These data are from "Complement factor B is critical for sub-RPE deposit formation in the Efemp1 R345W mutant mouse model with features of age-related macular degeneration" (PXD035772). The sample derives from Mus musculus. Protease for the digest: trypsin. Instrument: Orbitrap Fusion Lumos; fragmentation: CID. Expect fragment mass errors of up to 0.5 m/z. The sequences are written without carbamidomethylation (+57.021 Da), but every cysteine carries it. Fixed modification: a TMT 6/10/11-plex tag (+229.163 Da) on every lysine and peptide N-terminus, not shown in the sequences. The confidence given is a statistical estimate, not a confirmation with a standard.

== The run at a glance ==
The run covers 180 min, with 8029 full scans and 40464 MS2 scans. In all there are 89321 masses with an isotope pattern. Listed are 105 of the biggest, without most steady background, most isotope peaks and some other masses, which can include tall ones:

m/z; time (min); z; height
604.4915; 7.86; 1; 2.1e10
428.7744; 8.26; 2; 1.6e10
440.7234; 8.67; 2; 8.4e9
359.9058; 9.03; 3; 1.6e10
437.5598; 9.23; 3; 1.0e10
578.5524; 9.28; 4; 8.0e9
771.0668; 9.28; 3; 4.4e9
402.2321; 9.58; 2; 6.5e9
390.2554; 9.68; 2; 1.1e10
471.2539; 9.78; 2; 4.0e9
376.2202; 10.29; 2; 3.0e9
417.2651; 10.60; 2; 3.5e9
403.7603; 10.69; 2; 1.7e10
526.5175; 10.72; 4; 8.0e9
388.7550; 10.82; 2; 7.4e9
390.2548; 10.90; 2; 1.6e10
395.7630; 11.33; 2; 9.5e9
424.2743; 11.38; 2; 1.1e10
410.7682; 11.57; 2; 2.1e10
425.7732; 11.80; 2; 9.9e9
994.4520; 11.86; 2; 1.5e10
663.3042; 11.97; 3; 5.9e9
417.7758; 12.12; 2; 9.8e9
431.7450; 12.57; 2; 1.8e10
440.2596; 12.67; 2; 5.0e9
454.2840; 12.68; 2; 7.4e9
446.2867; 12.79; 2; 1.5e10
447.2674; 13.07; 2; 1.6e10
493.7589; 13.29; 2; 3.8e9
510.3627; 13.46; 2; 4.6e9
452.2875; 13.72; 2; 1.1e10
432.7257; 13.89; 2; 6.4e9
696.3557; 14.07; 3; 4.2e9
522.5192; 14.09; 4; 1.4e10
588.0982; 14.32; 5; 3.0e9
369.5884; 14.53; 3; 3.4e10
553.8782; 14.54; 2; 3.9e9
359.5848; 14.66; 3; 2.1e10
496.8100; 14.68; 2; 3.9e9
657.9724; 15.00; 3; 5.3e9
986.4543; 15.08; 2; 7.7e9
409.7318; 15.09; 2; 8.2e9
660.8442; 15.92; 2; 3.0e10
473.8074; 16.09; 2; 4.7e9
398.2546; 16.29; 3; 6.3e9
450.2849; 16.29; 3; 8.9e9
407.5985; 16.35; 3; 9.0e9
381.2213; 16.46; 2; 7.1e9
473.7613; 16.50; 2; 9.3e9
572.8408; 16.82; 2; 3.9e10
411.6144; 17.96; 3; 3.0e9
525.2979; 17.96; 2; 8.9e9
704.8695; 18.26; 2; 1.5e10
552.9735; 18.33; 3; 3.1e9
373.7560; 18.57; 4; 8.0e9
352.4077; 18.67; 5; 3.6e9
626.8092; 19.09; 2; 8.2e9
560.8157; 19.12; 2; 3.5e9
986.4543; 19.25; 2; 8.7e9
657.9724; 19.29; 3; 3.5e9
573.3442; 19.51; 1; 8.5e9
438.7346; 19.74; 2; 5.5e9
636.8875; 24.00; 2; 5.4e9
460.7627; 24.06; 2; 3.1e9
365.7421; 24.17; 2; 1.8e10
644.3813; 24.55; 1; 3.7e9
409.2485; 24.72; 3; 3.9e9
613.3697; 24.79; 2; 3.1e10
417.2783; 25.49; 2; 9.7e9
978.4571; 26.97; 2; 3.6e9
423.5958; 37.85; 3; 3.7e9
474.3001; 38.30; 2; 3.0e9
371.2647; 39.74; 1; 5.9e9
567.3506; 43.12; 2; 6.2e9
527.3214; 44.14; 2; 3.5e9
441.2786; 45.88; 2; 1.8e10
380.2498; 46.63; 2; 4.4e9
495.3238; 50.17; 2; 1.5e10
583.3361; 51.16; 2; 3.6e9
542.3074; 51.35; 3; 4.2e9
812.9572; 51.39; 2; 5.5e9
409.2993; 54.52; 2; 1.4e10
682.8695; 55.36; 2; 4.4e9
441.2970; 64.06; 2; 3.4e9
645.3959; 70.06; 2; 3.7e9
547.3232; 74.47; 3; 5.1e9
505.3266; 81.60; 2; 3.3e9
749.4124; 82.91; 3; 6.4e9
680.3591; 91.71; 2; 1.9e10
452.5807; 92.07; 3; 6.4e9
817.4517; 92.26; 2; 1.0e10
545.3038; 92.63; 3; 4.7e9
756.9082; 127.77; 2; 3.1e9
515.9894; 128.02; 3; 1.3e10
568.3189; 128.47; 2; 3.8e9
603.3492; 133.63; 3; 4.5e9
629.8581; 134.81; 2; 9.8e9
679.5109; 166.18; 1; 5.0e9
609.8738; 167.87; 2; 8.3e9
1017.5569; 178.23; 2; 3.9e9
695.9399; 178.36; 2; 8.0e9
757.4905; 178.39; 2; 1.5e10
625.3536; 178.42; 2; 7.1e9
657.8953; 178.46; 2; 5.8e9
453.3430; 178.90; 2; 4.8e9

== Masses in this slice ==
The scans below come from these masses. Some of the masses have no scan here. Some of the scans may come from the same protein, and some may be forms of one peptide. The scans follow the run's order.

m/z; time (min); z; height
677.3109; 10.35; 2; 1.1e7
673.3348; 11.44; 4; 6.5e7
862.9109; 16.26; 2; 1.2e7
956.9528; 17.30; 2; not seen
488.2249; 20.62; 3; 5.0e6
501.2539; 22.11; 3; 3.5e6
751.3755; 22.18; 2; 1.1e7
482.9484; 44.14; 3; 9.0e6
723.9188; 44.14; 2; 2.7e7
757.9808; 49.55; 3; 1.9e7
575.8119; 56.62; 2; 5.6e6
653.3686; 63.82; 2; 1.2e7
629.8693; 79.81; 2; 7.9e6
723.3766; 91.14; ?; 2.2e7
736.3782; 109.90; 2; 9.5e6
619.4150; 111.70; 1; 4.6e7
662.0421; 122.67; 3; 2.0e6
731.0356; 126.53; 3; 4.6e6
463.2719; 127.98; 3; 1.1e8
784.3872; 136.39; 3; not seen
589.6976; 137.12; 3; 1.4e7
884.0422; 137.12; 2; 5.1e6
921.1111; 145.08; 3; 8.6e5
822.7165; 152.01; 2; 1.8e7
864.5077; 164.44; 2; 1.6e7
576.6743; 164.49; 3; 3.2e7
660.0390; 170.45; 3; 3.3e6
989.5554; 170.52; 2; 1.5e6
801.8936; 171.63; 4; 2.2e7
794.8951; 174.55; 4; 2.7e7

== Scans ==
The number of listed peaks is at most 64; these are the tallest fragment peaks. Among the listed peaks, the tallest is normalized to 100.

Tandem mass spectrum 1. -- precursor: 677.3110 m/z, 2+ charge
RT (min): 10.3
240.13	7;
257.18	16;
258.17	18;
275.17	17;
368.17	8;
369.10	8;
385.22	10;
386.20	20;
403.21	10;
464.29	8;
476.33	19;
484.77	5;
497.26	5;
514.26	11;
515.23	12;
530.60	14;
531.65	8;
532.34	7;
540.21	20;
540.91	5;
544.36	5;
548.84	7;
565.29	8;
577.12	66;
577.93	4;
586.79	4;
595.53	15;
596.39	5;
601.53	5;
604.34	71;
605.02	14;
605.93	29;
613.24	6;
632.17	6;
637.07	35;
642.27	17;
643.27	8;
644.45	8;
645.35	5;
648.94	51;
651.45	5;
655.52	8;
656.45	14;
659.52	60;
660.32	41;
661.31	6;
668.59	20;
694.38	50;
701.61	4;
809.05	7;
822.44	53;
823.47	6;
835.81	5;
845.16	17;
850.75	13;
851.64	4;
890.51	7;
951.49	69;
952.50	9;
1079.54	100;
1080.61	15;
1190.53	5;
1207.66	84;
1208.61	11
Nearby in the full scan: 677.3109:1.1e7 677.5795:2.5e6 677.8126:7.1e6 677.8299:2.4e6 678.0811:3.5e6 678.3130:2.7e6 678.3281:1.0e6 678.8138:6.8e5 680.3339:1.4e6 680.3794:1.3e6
Fragment annotation: 257.18 y2-18; 258.17 y2-17; 275.17 y2; 385.22 y3-18; 386.20 y3-17; 403.21 y3; 464.29 b2; 514.26 y4-18; 515.23 y4-17; 532.34 y4; 565.29 b3; 642.27 y5-18; 660.32 y5; 661.31 y5 M+1; 668.59 precursor-18^2+; 694.38 b4; 822.44 b5; 823.47 b5 M+1; 890.51 y7; 951.49 b6; 952.50 b6 M+1; 1079.54 b7; 1080.61 b7 M+1; 1190.53 b8-17; 1207.66 b8; 1208.61 b8 M+1
Matches:
#1 SM[Oxidation]TEQEQQQ | 0.99
From: Creatine kinase M-type (Ckm, P07310)

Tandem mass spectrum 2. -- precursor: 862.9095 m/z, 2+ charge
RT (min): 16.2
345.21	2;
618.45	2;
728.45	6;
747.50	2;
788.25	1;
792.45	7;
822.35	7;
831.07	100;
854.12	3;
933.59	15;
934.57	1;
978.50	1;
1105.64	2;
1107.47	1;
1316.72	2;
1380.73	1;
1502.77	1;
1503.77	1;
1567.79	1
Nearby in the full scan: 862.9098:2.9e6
Fragment annotation: 618.45 y3; 747.50 y4; 792.45 b5; 854.12 precursor-18^2+; 933.59 y6; 934.57 y6 M+1; 978.50 b7; 1105.64 y8; 1107.47 b8; 1380.73 y10
Matches:
#1 DM[Oxidation]QGDGEEQNK | 0.99
From: 14-3-3 protein epsilon (Ywhae, P62259)

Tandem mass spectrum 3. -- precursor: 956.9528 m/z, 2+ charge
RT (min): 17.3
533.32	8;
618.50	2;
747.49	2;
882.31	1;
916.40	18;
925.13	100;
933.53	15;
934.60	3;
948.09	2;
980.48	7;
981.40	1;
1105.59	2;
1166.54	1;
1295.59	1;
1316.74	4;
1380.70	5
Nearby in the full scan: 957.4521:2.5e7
Relative to scan 2, the neutral mass is about 188.09 Da heavier. Shared peaks include scan 2's y3, y4, y6, y8 and y10. Shifted by that mass: that scan's b5 to 980.48 (b7 here), b7 to 1166.54 (b9 here), b8 to 1295.59 (b10 here).
Fragment annotation: 533.32 b3; 618.50 y3; 747.49 y4; 916.40 y6-17; 933.53 y6; 934.60 y6 M+1; 980.48 b7; 981.40 b7 M+1; 1105.59 y8; 1166.54 b9; 1295.59 b10; 1380.70 y10
Matches:
#1 TSDM[Oxidation]QGDGEEQNK | 0.90
From: 14-3-3 protein epsilon (Ywhae, P62259)

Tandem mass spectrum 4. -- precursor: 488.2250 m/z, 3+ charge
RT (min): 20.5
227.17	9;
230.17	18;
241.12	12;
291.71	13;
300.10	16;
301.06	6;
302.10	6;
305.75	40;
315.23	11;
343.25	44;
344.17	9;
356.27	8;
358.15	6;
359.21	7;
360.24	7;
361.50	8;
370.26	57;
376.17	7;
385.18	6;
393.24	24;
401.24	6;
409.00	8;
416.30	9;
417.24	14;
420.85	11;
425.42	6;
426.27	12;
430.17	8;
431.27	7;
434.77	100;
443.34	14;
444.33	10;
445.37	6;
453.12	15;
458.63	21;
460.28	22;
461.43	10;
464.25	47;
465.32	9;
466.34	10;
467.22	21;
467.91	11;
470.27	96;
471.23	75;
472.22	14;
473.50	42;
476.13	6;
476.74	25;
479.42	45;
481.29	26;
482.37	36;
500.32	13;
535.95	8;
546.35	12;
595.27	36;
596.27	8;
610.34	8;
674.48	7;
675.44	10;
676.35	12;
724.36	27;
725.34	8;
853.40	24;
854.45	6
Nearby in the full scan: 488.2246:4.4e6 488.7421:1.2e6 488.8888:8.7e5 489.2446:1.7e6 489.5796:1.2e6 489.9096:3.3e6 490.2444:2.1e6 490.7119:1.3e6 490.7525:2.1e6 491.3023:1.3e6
Fragment annotation: 241.12 b2^2+; 305.75 b3^2+; 370.26 b4^2+; 376.17 y3-17; 393.24 y3; 434.77 b5^2+; 464.25 y4; 465.32 y4 M+1; 481.29 b2; 482.37 precursor-18^3+; 500.32 b6^2+; 535.95 b7^2+; 595.27 y5; 596.27 y5 M+1; 610.34 b3; 724.36 y6; 725.34 y6 M+1; 853.40 y7; 854.45 y7 M+1
Matches:
#1 NHEEEMASMR | 0.99
From: Keratin, type I cytoskeletal 14 (Krt14, Q61781) (or a close relative)

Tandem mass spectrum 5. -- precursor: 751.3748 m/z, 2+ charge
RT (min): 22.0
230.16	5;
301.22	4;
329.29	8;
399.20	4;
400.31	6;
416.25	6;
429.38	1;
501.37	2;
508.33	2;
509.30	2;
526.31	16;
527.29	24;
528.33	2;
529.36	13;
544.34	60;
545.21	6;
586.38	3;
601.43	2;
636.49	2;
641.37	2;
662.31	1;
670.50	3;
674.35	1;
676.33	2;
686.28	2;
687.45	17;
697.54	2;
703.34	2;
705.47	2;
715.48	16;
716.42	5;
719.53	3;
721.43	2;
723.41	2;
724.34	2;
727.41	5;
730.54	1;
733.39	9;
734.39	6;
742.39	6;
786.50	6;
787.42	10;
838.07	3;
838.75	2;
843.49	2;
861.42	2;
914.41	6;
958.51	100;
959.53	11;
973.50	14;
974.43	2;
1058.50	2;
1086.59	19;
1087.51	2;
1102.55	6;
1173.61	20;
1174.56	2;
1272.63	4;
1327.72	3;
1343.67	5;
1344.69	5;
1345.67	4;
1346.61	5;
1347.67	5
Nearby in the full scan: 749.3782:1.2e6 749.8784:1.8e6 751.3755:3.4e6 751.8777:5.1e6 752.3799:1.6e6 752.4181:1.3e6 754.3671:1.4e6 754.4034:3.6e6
Fragment annotation: 329.29 b1; 399.20 y4-17; 400.31 b2; 416.25 y4; 501.37 a3; 526.31 y5-18; 527.29 y5-17; 528.33 y5-17 M+1; 529.36 b3; 544.34 y5; 545.21 y5 M+1; 586.38 b4; 641.37 y6-18; 687.45 a5; 715.48 b5; 742.39 precursor-18^2+; 786.50 b6; 787.42 y8; 843.49 b7; 958.51 b8; 959.53 b8 M+1; 973.50 y10; 974.43 y10 M+1; 1086.59 b9; 1087.51 b9 M+1; 1102.55 y11; 1173.61 y12; 1174.56 y12 M+1; 1327.72 b12
Matches:
#1 VAEGEAGDQPGSR | 0.99
From: Target of EGR1 protein 1 (Toe1, Q9D2E2)

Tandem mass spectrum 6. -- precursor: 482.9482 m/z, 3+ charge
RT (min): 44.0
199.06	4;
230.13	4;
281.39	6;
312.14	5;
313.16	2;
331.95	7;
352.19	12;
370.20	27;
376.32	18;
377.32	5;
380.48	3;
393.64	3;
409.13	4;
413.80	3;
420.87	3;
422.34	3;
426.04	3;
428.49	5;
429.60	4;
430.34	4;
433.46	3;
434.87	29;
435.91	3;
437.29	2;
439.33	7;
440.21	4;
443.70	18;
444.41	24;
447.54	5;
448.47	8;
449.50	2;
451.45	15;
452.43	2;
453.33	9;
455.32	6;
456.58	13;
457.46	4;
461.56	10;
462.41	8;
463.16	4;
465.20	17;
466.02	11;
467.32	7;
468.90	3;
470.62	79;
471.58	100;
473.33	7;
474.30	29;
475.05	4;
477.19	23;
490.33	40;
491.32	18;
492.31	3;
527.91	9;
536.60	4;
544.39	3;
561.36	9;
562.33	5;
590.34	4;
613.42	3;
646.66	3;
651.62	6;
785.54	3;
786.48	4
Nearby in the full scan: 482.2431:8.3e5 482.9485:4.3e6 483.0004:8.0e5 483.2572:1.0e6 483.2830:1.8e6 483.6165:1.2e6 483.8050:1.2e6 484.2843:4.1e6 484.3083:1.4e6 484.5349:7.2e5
Fragment annotation: 376.32 y1; 377.32 y1 M+1; 434.87 b7-18^2+; 443.70 b7^2+; 470.62 b8-18^2+; 471.58 a3; 477.19 precursor-18^3+; 490.33 y2; 561.36 y3; 613.42 b4; 785.54 b6
Matches:
#1 VVANGDTANK | 0.99
From: Methylthioribose-1-phosphate isomerase (Mri1, Q9CQT1)

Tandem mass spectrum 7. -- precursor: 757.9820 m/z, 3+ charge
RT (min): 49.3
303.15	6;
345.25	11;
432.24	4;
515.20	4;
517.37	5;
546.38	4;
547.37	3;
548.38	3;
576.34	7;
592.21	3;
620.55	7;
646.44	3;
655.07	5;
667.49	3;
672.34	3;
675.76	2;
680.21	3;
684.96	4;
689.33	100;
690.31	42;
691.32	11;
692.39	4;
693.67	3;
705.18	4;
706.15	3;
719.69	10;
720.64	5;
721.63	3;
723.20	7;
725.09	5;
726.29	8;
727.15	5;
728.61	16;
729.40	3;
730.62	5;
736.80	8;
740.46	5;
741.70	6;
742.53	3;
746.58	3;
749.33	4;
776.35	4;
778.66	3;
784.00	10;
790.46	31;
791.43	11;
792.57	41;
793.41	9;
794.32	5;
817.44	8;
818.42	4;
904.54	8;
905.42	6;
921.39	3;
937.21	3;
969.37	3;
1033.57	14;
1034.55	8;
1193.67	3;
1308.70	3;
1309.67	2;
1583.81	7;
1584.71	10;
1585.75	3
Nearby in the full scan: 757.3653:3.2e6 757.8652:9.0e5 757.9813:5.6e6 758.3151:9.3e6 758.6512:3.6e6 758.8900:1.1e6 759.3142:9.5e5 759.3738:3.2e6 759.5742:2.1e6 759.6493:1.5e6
Fragment annotation: 303.15 y2; 345.25 y5^2+; 432.24 y3; 548.38 a3; 576.34 b3; 592.21 y4; 655.07 b9^2+; 672.34 y5-17; 675.76 y11-18^2+; 684.96 y11^2+; 689.33 y5; 690.31 y5 M+1; 719.69 b10-18^2+; 728.61 b10^2+; 790.46 b5; 792.57 b12^2+; 817.44 y7; 818.42 y7 M+1; 904.54 b6; 1033.57 b7; 1034.55 b7 M+1; 1193.67 b8; 1308.70 b9; 1309.67 b9 M+1; 1583.81 b12
Matches:
#1 SCVDVNECDM[Oxidation]GAPCEQR | 0.99
From: EGF-containing fibulin-like extracellular matrix protein 2 (Efemp2, Q9WVJ9)

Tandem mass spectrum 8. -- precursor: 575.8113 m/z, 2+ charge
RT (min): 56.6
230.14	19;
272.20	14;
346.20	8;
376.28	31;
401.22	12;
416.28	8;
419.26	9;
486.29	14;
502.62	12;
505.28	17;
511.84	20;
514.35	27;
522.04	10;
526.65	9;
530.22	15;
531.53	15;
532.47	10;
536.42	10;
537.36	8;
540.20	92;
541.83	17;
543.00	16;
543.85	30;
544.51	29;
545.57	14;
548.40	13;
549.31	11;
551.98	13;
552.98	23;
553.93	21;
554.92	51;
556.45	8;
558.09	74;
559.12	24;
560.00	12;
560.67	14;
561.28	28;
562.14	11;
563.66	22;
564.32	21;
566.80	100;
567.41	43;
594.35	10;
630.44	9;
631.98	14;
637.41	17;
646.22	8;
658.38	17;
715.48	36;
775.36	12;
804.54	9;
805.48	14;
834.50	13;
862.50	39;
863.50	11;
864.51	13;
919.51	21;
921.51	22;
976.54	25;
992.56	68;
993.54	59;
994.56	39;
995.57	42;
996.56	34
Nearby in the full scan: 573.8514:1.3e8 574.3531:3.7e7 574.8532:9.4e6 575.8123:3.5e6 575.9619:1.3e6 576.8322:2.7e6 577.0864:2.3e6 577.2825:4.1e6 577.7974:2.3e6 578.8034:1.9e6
Fragment annotation: 272.20 y3-17; 401.22 b3; 419.26 y4-17; 486.29 a4; 514.35 b4; 566.80 precursor-18^2+; 630.44 a6; 637.41 y7; 658.38 b6; 715.48 b7; 834.50 a8; 862.50 b8; 863.50 b8 M+1; 864.51 y10; 919.51 b9; 976.54 b10
Matches:
#1 GGGLGSGFGGR | 0.99
From: Keratin, type I cytoskeletal 14 (Krt14, Q61781) (or a close relative)

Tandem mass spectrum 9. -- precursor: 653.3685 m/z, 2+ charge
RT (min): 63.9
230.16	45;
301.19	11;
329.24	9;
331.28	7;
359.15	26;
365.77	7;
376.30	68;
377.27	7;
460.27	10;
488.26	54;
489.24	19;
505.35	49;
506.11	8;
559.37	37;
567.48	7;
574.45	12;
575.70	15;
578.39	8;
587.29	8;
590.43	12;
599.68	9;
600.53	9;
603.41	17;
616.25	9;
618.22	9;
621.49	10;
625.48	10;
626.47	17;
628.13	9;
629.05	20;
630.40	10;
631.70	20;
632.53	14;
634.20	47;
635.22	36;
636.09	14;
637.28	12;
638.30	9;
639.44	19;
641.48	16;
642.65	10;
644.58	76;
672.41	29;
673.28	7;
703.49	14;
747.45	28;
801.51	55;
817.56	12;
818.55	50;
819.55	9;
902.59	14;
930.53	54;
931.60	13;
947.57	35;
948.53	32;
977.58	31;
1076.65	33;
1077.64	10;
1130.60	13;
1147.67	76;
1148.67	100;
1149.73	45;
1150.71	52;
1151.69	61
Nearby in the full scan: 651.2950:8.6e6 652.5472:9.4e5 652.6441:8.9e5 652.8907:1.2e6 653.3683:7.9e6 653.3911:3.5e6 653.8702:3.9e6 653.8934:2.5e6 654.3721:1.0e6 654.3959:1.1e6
Fragment annotation: 331.28 a1; 359.15 b1; 376.30 y1; 377.27 y1 M+1; 460.27 a2; 488.26 b2; 489.24 b2 M+1; 505.35 y2; 559.37 b3; 644.58 precursor-18^2+; 672.41 b4; 673.28 b4 M+1; 747.45 y4; 801.51 b5; 818.55 y5; 819.55 y5 M+1; 930.53 b6; 931.60 b6 M+1; 947.57 y6
Matches:
#1 EEALEEK | 0.99
From: Diacylglycerol kinase iota (Dgki, D3YWQ0)

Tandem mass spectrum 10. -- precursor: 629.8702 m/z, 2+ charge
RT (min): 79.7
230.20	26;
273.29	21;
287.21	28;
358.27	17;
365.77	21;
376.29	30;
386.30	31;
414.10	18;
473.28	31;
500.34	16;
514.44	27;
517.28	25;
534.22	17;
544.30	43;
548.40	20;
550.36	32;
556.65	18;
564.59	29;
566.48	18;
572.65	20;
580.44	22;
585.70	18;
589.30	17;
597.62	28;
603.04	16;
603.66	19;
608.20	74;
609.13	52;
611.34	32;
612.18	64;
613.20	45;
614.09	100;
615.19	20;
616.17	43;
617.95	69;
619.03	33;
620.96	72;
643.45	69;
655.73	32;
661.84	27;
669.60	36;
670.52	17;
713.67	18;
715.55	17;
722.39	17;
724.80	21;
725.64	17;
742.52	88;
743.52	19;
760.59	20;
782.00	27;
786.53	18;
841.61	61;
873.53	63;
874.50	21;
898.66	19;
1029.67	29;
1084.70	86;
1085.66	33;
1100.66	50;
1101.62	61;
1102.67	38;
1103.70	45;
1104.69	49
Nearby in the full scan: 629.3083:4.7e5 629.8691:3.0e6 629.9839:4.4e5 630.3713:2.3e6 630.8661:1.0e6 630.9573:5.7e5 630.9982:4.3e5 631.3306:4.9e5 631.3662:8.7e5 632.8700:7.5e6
Fragment annotation: 287.21 b1; 358.27 a2; 386.30 b2; 473.28 b3; 500.34 y5-17; 517.28 y5; 544.30 b4; 620.96 precursor-18^2+; 643.45 b5; 715.55 y7; 742.52 b6; 743.52 b6 M+1; 786.53 y8; 841.61 b7; 873.53 y9; 874.50 y9 M+1; 898.66 b8; 1084.70 b10; 1085.66 b10 M+1
Matches:
#1 GVSAVVVGADR | 0.99
From: Methylthioribose-1-phosphate isomerase (Mri1, Q9CQT1)

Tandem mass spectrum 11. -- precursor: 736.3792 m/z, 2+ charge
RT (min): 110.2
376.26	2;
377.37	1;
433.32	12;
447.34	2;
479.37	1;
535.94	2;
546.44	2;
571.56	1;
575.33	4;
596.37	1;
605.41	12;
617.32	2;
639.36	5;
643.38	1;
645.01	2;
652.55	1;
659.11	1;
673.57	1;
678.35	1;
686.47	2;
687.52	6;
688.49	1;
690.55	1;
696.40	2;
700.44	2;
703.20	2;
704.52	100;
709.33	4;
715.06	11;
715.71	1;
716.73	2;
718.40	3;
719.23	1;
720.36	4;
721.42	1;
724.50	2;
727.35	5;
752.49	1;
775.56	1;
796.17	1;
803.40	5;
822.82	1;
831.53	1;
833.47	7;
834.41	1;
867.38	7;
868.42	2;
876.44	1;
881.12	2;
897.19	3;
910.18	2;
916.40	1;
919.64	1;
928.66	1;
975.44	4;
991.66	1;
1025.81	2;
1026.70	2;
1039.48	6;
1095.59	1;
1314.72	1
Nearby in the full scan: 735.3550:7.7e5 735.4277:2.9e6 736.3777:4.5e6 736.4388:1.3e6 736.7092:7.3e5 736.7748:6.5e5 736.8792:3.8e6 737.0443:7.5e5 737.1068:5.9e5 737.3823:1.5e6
Fragment annotation: 433.32 y2; 605.41 y4; 639.36 b3; 720.36 y5; 721.42 y5 M+1; 724.50 a4; 727.35 precursor-18^2+; 833.47 y6; 834.41 y6 M+1; 867.38 b5; 868.42 b5 M+1; 1039.48 b7
Matches:
#1 M[Oxidation]FDLN[Deamidated]GDGK | 0.99
From: Calretinin (Calb2, Q08331)

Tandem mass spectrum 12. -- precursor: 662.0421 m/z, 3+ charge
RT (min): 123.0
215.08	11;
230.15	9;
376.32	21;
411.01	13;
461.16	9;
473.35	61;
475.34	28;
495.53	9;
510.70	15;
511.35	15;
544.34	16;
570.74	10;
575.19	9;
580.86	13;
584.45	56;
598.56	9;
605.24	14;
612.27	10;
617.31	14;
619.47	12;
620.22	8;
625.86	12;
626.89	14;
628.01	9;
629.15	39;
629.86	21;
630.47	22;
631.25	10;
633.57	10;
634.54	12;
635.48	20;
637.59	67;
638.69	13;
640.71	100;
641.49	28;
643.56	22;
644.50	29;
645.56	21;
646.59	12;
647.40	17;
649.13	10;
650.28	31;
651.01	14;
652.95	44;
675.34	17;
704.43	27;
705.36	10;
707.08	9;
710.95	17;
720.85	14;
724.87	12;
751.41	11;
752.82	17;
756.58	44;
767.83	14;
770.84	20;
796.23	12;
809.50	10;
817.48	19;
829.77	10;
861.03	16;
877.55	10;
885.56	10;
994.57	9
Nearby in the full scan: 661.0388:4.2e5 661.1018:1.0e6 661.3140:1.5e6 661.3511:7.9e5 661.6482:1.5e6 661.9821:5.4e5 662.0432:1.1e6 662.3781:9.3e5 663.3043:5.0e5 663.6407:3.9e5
Fragment annotation: 376.32 y1; 411.01 b6^2+; 473.35 y2; 475.34 b7^2+; 544.34 y3; 584.45 b9^2+; 640.71 b10^2+; 704.43 y4; 705.36 y4 M+1; 720.85 b11^2+; 756.58 b12^2+; 817.48 y5
Matches:
#1 VVLAAHEAM[Oxidation]LCAPK | 0.99
From: TRPM8 channel-associated factor 2 (Tcaf2, Q921K8)

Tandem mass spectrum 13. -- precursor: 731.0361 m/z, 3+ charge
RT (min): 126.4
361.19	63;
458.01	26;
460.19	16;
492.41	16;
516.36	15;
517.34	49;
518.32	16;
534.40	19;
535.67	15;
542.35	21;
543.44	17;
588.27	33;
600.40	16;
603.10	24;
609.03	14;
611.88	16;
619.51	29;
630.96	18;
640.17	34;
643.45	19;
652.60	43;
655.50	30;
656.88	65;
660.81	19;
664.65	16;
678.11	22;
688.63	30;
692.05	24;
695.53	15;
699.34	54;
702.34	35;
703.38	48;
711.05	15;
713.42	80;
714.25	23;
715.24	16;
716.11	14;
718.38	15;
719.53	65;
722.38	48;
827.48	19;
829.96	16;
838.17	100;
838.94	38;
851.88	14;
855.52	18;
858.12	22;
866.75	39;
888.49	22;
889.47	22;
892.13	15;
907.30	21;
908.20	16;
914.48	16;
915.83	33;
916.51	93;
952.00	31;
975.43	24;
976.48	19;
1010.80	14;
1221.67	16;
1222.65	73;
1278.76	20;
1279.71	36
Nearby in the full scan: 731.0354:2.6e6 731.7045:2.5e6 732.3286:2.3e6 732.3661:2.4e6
Fragment annotation: 361.19 y3; 460.19 y4; 517.34 y5; 518.32 y5 M+1; 542.35 b3; 588.27 y6; 609.03 b10^2+; 643.45 b11-18^2+; 652.60 b11^2+; 655.50 b4; 702.34 y7; 827.48 b6; 838.17 b14^2+; 866.75 b15^2+; 888.49 y8; 914.48 b7; 915.83 b16^2+; 975.43 y9; 976.48 y9 M+1
Matches:
#1 QALLGDSSSQSWNAGVADR | 0.99
From: Syntaxin-6 (Stx6, Q9JKK1)

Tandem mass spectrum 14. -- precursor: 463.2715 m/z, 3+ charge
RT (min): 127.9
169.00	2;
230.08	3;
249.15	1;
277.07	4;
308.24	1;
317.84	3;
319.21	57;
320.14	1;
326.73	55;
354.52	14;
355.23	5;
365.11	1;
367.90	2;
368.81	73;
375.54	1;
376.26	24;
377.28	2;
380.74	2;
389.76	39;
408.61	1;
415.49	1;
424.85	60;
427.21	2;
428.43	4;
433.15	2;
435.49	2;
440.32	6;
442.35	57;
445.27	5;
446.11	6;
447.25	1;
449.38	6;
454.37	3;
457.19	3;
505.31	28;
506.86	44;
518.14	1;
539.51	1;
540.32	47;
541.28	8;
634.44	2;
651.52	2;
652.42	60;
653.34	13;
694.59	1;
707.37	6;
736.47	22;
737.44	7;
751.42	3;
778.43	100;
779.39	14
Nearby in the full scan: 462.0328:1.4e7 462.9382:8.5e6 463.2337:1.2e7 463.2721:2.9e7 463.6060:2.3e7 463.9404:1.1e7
Fragment annotation: 319.21 b3^2+; 326.73 y3^2+; 368.81 b4^2+; 376.26 y1; 377.28 y1 M+1; 424.85 y5^2+; 442.35 b5^2+; 505.31 y2; 506.86 b6^2+; 540.32 b2; 541.28 b2 M+1; 652.42 y3; 653.34 y3 M+1; 736.47 b4; 737.44 b4 M+1; 751.42 y4
Matches:
#1 YFPVFEK | 0.99
From: Glutathione S-transferase A4 (Gsta4, P24472)

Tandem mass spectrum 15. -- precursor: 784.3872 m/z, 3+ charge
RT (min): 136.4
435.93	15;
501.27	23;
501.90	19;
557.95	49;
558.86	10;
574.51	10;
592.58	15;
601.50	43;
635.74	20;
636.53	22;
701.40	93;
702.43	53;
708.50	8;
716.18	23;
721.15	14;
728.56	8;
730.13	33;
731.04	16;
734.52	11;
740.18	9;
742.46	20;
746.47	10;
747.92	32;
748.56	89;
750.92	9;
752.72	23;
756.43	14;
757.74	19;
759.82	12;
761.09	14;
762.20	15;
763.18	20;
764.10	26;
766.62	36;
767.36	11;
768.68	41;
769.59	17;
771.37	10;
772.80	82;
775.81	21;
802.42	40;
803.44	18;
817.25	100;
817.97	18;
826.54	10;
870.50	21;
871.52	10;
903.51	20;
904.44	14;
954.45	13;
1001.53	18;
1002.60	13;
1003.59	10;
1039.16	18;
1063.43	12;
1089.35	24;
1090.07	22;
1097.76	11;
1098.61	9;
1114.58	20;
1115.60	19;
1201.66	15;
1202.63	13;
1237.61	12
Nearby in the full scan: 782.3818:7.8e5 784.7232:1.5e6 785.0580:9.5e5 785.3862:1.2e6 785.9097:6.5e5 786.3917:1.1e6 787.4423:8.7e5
Fragment annotation: 557.95 b9^2+; 601.50 b10^2+; 701.40 y6; 702.43 y6 M+1; 756.43 b6; 766.62 b13-18^2+; 802.42 y7; 803.44 y7 M+1; 870.50 b7; 871.52 b7 M+1; 903.51 y8; 904.44 y8 M+1; 1001.53 b8; 1002.60 b8 M+1; 1063.43 y9; 1114.58 b9; 1201.66 b10; 1202.63 b10 M+1; 1237.61 y11
Matches:
#1 VAGADINMLSSCTTPQEATR | 0.90
From: Trifunctional enzyme subunit alpha, mitochondrial (Hadha, Q8BMS1)

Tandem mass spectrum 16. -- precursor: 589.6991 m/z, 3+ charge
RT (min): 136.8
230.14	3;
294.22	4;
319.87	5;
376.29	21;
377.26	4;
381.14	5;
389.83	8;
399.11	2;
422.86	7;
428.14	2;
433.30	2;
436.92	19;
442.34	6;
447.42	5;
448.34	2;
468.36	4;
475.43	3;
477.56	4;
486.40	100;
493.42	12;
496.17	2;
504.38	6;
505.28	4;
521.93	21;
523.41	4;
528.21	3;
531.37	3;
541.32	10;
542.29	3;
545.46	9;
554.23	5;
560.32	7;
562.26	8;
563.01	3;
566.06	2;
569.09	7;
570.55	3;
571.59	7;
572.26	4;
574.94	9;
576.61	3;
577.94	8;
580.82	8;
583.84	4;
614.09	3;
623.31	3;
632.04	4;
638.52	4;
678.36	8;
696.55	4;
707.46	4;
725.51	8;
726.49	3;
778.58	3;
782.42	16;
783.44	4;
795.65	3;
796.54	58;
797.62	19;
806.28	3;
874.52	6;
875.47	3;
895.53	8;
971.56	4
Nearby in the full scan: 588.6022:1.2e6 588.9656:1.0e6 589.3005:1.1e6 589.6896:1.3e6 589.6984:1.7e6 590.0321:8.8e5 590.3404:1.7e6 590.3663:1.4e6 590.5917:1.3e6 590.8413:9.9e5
Fragment annotation: 376.29 y1; 377.26 y1 M+1; 442.34 b2; 486.40 y7^2+; 504.38 y2; 521.93 y8^2+; 545.46 b9^2+; 638.52 b4; 678.36 y4; 707.46 b5-18; 725.51 b5; 726.49 b5 M+1; 796.54 b6; 797.62 b6 M+1; 874.52 y6; 875.47 y6 M+1; 971.56 y7
Matches:
#1 VIPVSAPPVSSQK | 0.99
From: MAGUK p55 subfamily member 4 (Mpp4, Q6P7F1)

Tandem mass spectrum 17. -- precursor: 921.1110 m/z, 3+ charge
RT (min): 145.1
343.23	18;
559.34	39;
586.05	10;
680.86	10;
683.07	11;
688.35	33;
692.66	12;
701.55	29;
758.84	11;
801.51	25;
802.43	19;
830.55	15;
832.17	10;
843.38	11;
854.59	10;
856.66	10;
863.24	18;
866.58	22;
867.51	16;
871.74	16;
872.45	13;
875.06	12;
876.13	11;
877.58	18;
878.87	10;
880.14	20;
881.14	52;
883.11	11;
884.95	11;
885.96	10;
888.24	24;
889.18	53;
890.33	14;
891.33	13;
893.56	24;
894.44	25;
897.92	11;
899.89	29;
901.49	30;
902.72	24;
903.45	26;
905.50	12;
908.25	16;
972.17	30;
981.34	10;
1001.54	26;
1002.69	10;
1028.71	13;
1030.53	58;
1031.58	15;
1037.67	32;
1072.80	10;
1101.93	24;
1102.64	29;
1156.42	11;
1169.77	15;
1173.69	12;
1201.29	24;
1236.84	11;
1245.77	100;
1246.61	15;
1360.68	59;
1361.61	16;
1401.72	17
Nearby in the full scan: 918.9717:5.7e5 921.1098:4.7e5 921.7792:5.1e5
Fragment annotation: 343.23 y3 or b1; 559.34 y5; 688.35 y6; 701.55 y13^2+; 758.84 y14^2+; 801.51 y7; 830.55 b14^2+; 866.58 y16^2+; 881.14 b15^2+; 901.49 b7; 972.17 b17-18^2+ or y18-17^2+; 981.34 b17^2+; 1001.54 y9; 1002.69 y9 M+1; 1028.71 b18-18^2+; 1030.53 b8; 1031.58 b8 M+1; 1037.67 b18^2+; 1102.64 y10; 1201.29 b21-18^2+ or y23-18^2+; 1236.84 b22-18^2+; 1245.77 b22^2+; 1360.68 b11; 1361.61 b11 M+1; 1401.72 y13
Matches:
#1 LGSEADVESQDPDSTSLLESEAPR | 0.99
From: Isoform 2 of E3 ubiquitin-protein ligase TRIM47 (Trim47, Q8C0E3-2) (or a close relative)

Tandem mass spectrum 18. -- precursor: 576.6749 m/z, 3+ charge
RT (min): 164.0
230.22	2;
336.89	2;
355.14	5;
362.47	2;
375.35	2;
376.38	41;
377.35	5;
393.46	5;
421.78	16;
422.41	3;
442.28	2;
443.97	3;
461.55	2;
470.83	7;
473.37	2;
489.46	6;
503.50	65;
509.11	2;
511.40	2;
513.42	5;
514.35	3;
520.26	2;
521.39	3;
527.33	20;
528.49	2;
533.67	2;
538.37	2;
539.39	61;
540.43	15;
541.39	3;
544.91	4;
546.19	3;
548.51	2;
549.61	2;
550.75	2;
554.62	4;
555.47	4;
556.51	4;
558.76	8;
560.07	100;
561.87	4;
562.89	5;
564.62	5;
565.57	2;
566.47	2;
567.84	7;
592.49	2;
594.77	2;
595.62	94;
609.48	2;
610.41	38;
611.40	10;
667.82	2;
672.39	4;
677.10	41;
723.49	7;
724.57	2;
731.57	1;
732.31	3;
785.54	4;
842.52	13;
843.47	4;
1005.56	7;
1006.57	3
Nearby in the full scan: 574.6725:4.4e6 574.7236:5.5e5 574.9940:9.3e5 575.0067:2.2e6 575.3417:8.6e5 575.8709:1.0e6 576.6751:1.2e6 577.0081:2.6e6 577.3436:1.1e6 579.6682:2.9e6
Fragment annotation: 376.38 y1; 377.35 y1 M+1; 393.46 b7^2+; 421.78 b8^2+; 503.50 b9^2+; 521.39 y2-18; 539.39 y2; 540.43 y2 M+1; 560.07 b10^2+; 595.62 b11^2+; 610.41 y3; 611.40 y3 M+1; 672.39 b6; 677.10 b12^2+; 723.49 y4; 724.57 y4 M+1; 785.54 b7; 842.52 b8; 843.47 b8 M+1; 1005.56 b9; 1006.57 b9 M+1
Matches:
#1 AAGTAALGYLAYK | 0.99
From: CDGSH iron-sulfur domain-containing protein 1 (Cisd1, Q91WS0)

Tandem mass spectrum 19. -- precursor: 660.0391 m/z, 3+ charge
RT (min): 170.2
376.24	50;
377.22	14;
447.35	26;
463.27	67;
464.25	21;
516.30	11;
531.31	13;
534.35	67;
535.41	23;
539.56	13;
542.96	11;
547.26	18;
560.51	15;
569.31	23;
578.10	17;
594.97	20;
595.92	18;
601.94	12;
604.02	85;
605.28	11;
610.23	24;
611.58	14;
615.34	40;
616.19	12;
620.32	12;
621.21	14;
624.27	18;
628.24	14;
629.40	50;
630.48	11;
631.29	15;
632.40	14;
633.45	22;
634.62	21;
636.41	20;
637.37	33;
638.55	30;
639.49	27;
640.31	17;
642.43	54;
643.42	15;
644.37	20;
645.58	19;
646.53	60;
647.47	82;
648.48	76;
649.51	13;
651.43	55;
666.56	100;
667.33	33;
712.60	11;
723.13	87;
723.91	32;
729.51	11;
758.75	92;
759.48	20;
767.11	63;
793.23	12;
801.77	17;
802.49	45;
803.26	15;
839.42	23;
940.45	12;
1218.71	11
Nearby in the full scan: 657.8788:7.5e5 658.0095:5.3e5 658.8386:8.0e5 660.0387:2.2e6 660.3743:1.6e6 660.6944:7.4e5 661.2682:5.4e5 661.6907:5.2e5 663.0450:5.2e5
Fragment annotation: 376.24 y1; 377.22 y1 M+1; 463.27 y2; 464.25 y2 M+1; 516.30 y3-18; 534.35 y3; 535.41 y3 M+1; 610.23 b10^2+; 615.34 b4; 616.19 b4 M+1; 644.37 a5; 647.47 y4; 666.56 b11^2+; 723.13 b12^2+; 729.51 b6; 758.75 b13^2+; 1218.71 b10
Matches:
#1 IGNTGGM[Oxidation]LDNILASK | 0.95
From: ATP-citrate synthase (Acly, Q91V92)

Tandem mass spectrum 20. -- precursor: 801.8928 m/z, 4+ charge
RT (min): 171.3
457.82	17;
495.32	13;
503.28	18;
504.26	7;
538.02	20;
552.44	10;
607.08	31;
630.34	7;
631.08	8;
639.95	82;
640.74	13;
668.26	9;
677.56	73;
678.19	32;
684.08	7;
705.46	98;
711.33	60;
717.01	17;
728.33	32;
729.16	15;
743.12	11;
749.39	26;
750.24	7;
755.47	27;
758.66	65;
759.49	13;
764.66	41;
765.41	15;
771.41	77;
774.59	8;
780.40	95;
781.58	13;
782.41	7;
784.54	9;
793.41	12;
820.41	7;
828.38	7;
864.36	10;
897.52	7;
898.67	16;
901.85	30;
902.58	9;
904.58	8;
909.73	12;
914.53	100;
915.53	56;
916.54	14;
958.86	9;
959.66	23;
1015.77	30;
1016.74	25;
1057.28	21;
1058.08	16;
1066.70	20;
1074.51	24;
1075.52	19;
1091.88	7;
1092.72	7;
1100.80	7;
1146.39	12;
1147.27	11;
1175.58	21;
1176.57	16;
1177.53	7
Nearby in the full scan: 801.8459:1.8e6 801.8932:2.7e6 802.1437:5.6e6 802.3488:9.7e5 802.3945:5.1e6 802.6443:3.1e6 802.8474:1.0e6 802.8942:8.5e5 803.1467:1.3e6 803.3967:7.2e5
Fragment annotation: none made
Matches: no reliable match

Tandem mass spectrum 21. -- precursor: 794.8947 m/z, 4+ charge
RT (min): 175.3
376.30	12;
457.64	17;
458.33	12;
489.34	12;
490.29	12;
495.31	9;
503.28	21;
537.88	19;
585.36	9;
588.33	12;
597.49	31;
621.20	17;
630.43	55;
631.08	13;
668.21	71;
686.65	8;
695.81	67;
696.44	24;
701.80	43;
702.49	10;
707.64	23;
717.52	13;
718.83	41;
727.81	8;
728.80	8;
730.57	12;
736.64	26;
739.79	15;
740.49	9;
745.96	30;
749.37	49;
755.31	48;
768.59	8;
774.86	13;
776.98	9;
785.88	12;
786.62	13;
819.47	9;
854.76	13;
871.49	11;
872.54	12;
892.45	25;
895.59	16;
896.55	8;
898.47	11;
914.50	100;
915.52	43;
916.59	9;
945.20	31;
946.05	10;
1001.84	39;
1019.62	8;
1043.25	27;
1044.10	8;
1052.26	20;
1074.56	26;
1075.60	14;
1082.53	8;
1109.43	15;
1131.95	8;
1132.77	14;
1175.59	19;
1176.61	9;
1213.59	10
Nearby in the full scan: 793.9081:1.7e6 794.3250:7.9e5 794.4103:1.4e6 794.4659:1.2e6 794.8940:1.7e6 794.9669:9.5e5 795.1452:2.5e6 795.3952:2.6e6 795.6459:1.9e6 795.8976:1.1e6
Fragment annotation: none made
Matches: not identified

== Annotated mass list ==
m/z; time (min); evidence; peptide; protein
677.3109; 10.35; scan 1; SM[Oxidation]TEQEQQQ; Ckm
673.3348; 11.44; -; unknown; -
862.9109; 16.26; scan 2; DM[Oxidation]QGDGEEQNK; Ywhae
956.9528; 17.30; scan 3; TSDM[Oxidation]QGDGEEQNK; Ywhae
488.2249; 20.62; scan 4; NHEEEMASMR; Krt14 (or a close relative)
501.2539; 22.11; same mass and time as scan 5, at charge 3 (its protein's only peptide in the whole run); VAEGEAGDQPGSR; Toe1 (rests on one peptide)
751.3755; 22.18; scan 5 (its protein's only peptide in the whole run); VAEGEAGDQPGSR; Toe1 (rests on one peptide)
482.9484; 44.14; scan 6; VVANGDTANK; Mri1
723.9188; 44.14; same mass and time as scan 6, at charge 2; VVANGDTANK; Mri1
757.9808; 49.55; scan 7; SCVDVNECDM[Oxidation]GAPCEQR; Efemp2
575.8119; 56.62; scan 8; GGGLGSGFGGR; Krt14 (or a close relative)
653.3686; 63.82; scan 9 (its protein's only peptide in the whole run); EEALEEK; Dgki (rests on one peptide)
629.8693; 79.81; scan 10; GVSAVVVGADR; Mri1
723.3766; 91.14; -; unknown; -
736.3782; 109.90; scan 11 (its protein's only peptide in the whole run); M[Oxidation]FDLN[Deamidated]GDGK; Calb2 (rests on one peptide)
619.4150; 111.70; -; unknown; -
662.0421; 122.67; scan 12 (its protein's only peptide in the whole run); VVLAAHEAM[Oxidation]LCAPK; Tcaf2 (rests on one peptide)
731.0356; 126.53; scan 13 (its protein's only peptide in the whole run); QALLGDSSSQSWNAGVADR; Stx6 (rests on one peptide)
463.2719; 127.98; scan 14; YFPVFEK; Gsta4
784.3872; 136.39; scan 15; VAGADINMLSSCTTPQEATR; Hadha
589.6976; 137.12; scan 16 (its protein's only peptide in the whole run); VIPVSAPPVSSQK; Mpp4 (rests on one peptide)
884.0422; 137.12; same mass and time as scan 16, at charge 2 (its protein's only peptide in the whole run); VIPVSAPPVSSQK; Mpp4 (rests on one peptide)
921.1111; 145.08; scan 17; LGSEADVESQDPDSTSLLESEAPR; Trim47 (or a close relative)
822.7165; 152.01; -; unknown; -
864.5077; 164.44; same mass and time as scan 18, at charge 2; AAGTAALGYLAYK; Cisd1
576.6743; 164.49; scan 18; AAGTAALGYLAYK; Cisd1
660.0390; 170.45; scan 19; IGNTGGM[Oxidation]LDNILASK; Acly
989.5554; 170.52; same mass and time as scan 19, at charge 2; IGNTGGM[Oxidation]LDNILASK; Acly
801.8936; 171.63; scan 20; unknown; -
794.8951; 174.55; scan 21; unknown; -

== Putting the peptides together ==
- Scans 2 and 3: 2 peptides of 14-3-3 protein epsilon (Ywhae, P62259). These scans cover residues 232-244 of its 255 residues.
- Scans 4 and 8: 2 peptides of Keratin, type I cytoskeletal 14 (Krt14, Q61781). These scans cover residues 74-84 and 258-267 of its 484 residues. 1 of the peptides could also come from a close relative.
- Scans 6 and 10: 2 peptides of Methylthioribose-1-phosphate isomerase (Mri1, Q9CQT1). These scans cover residues 239-259 of its 369 residues.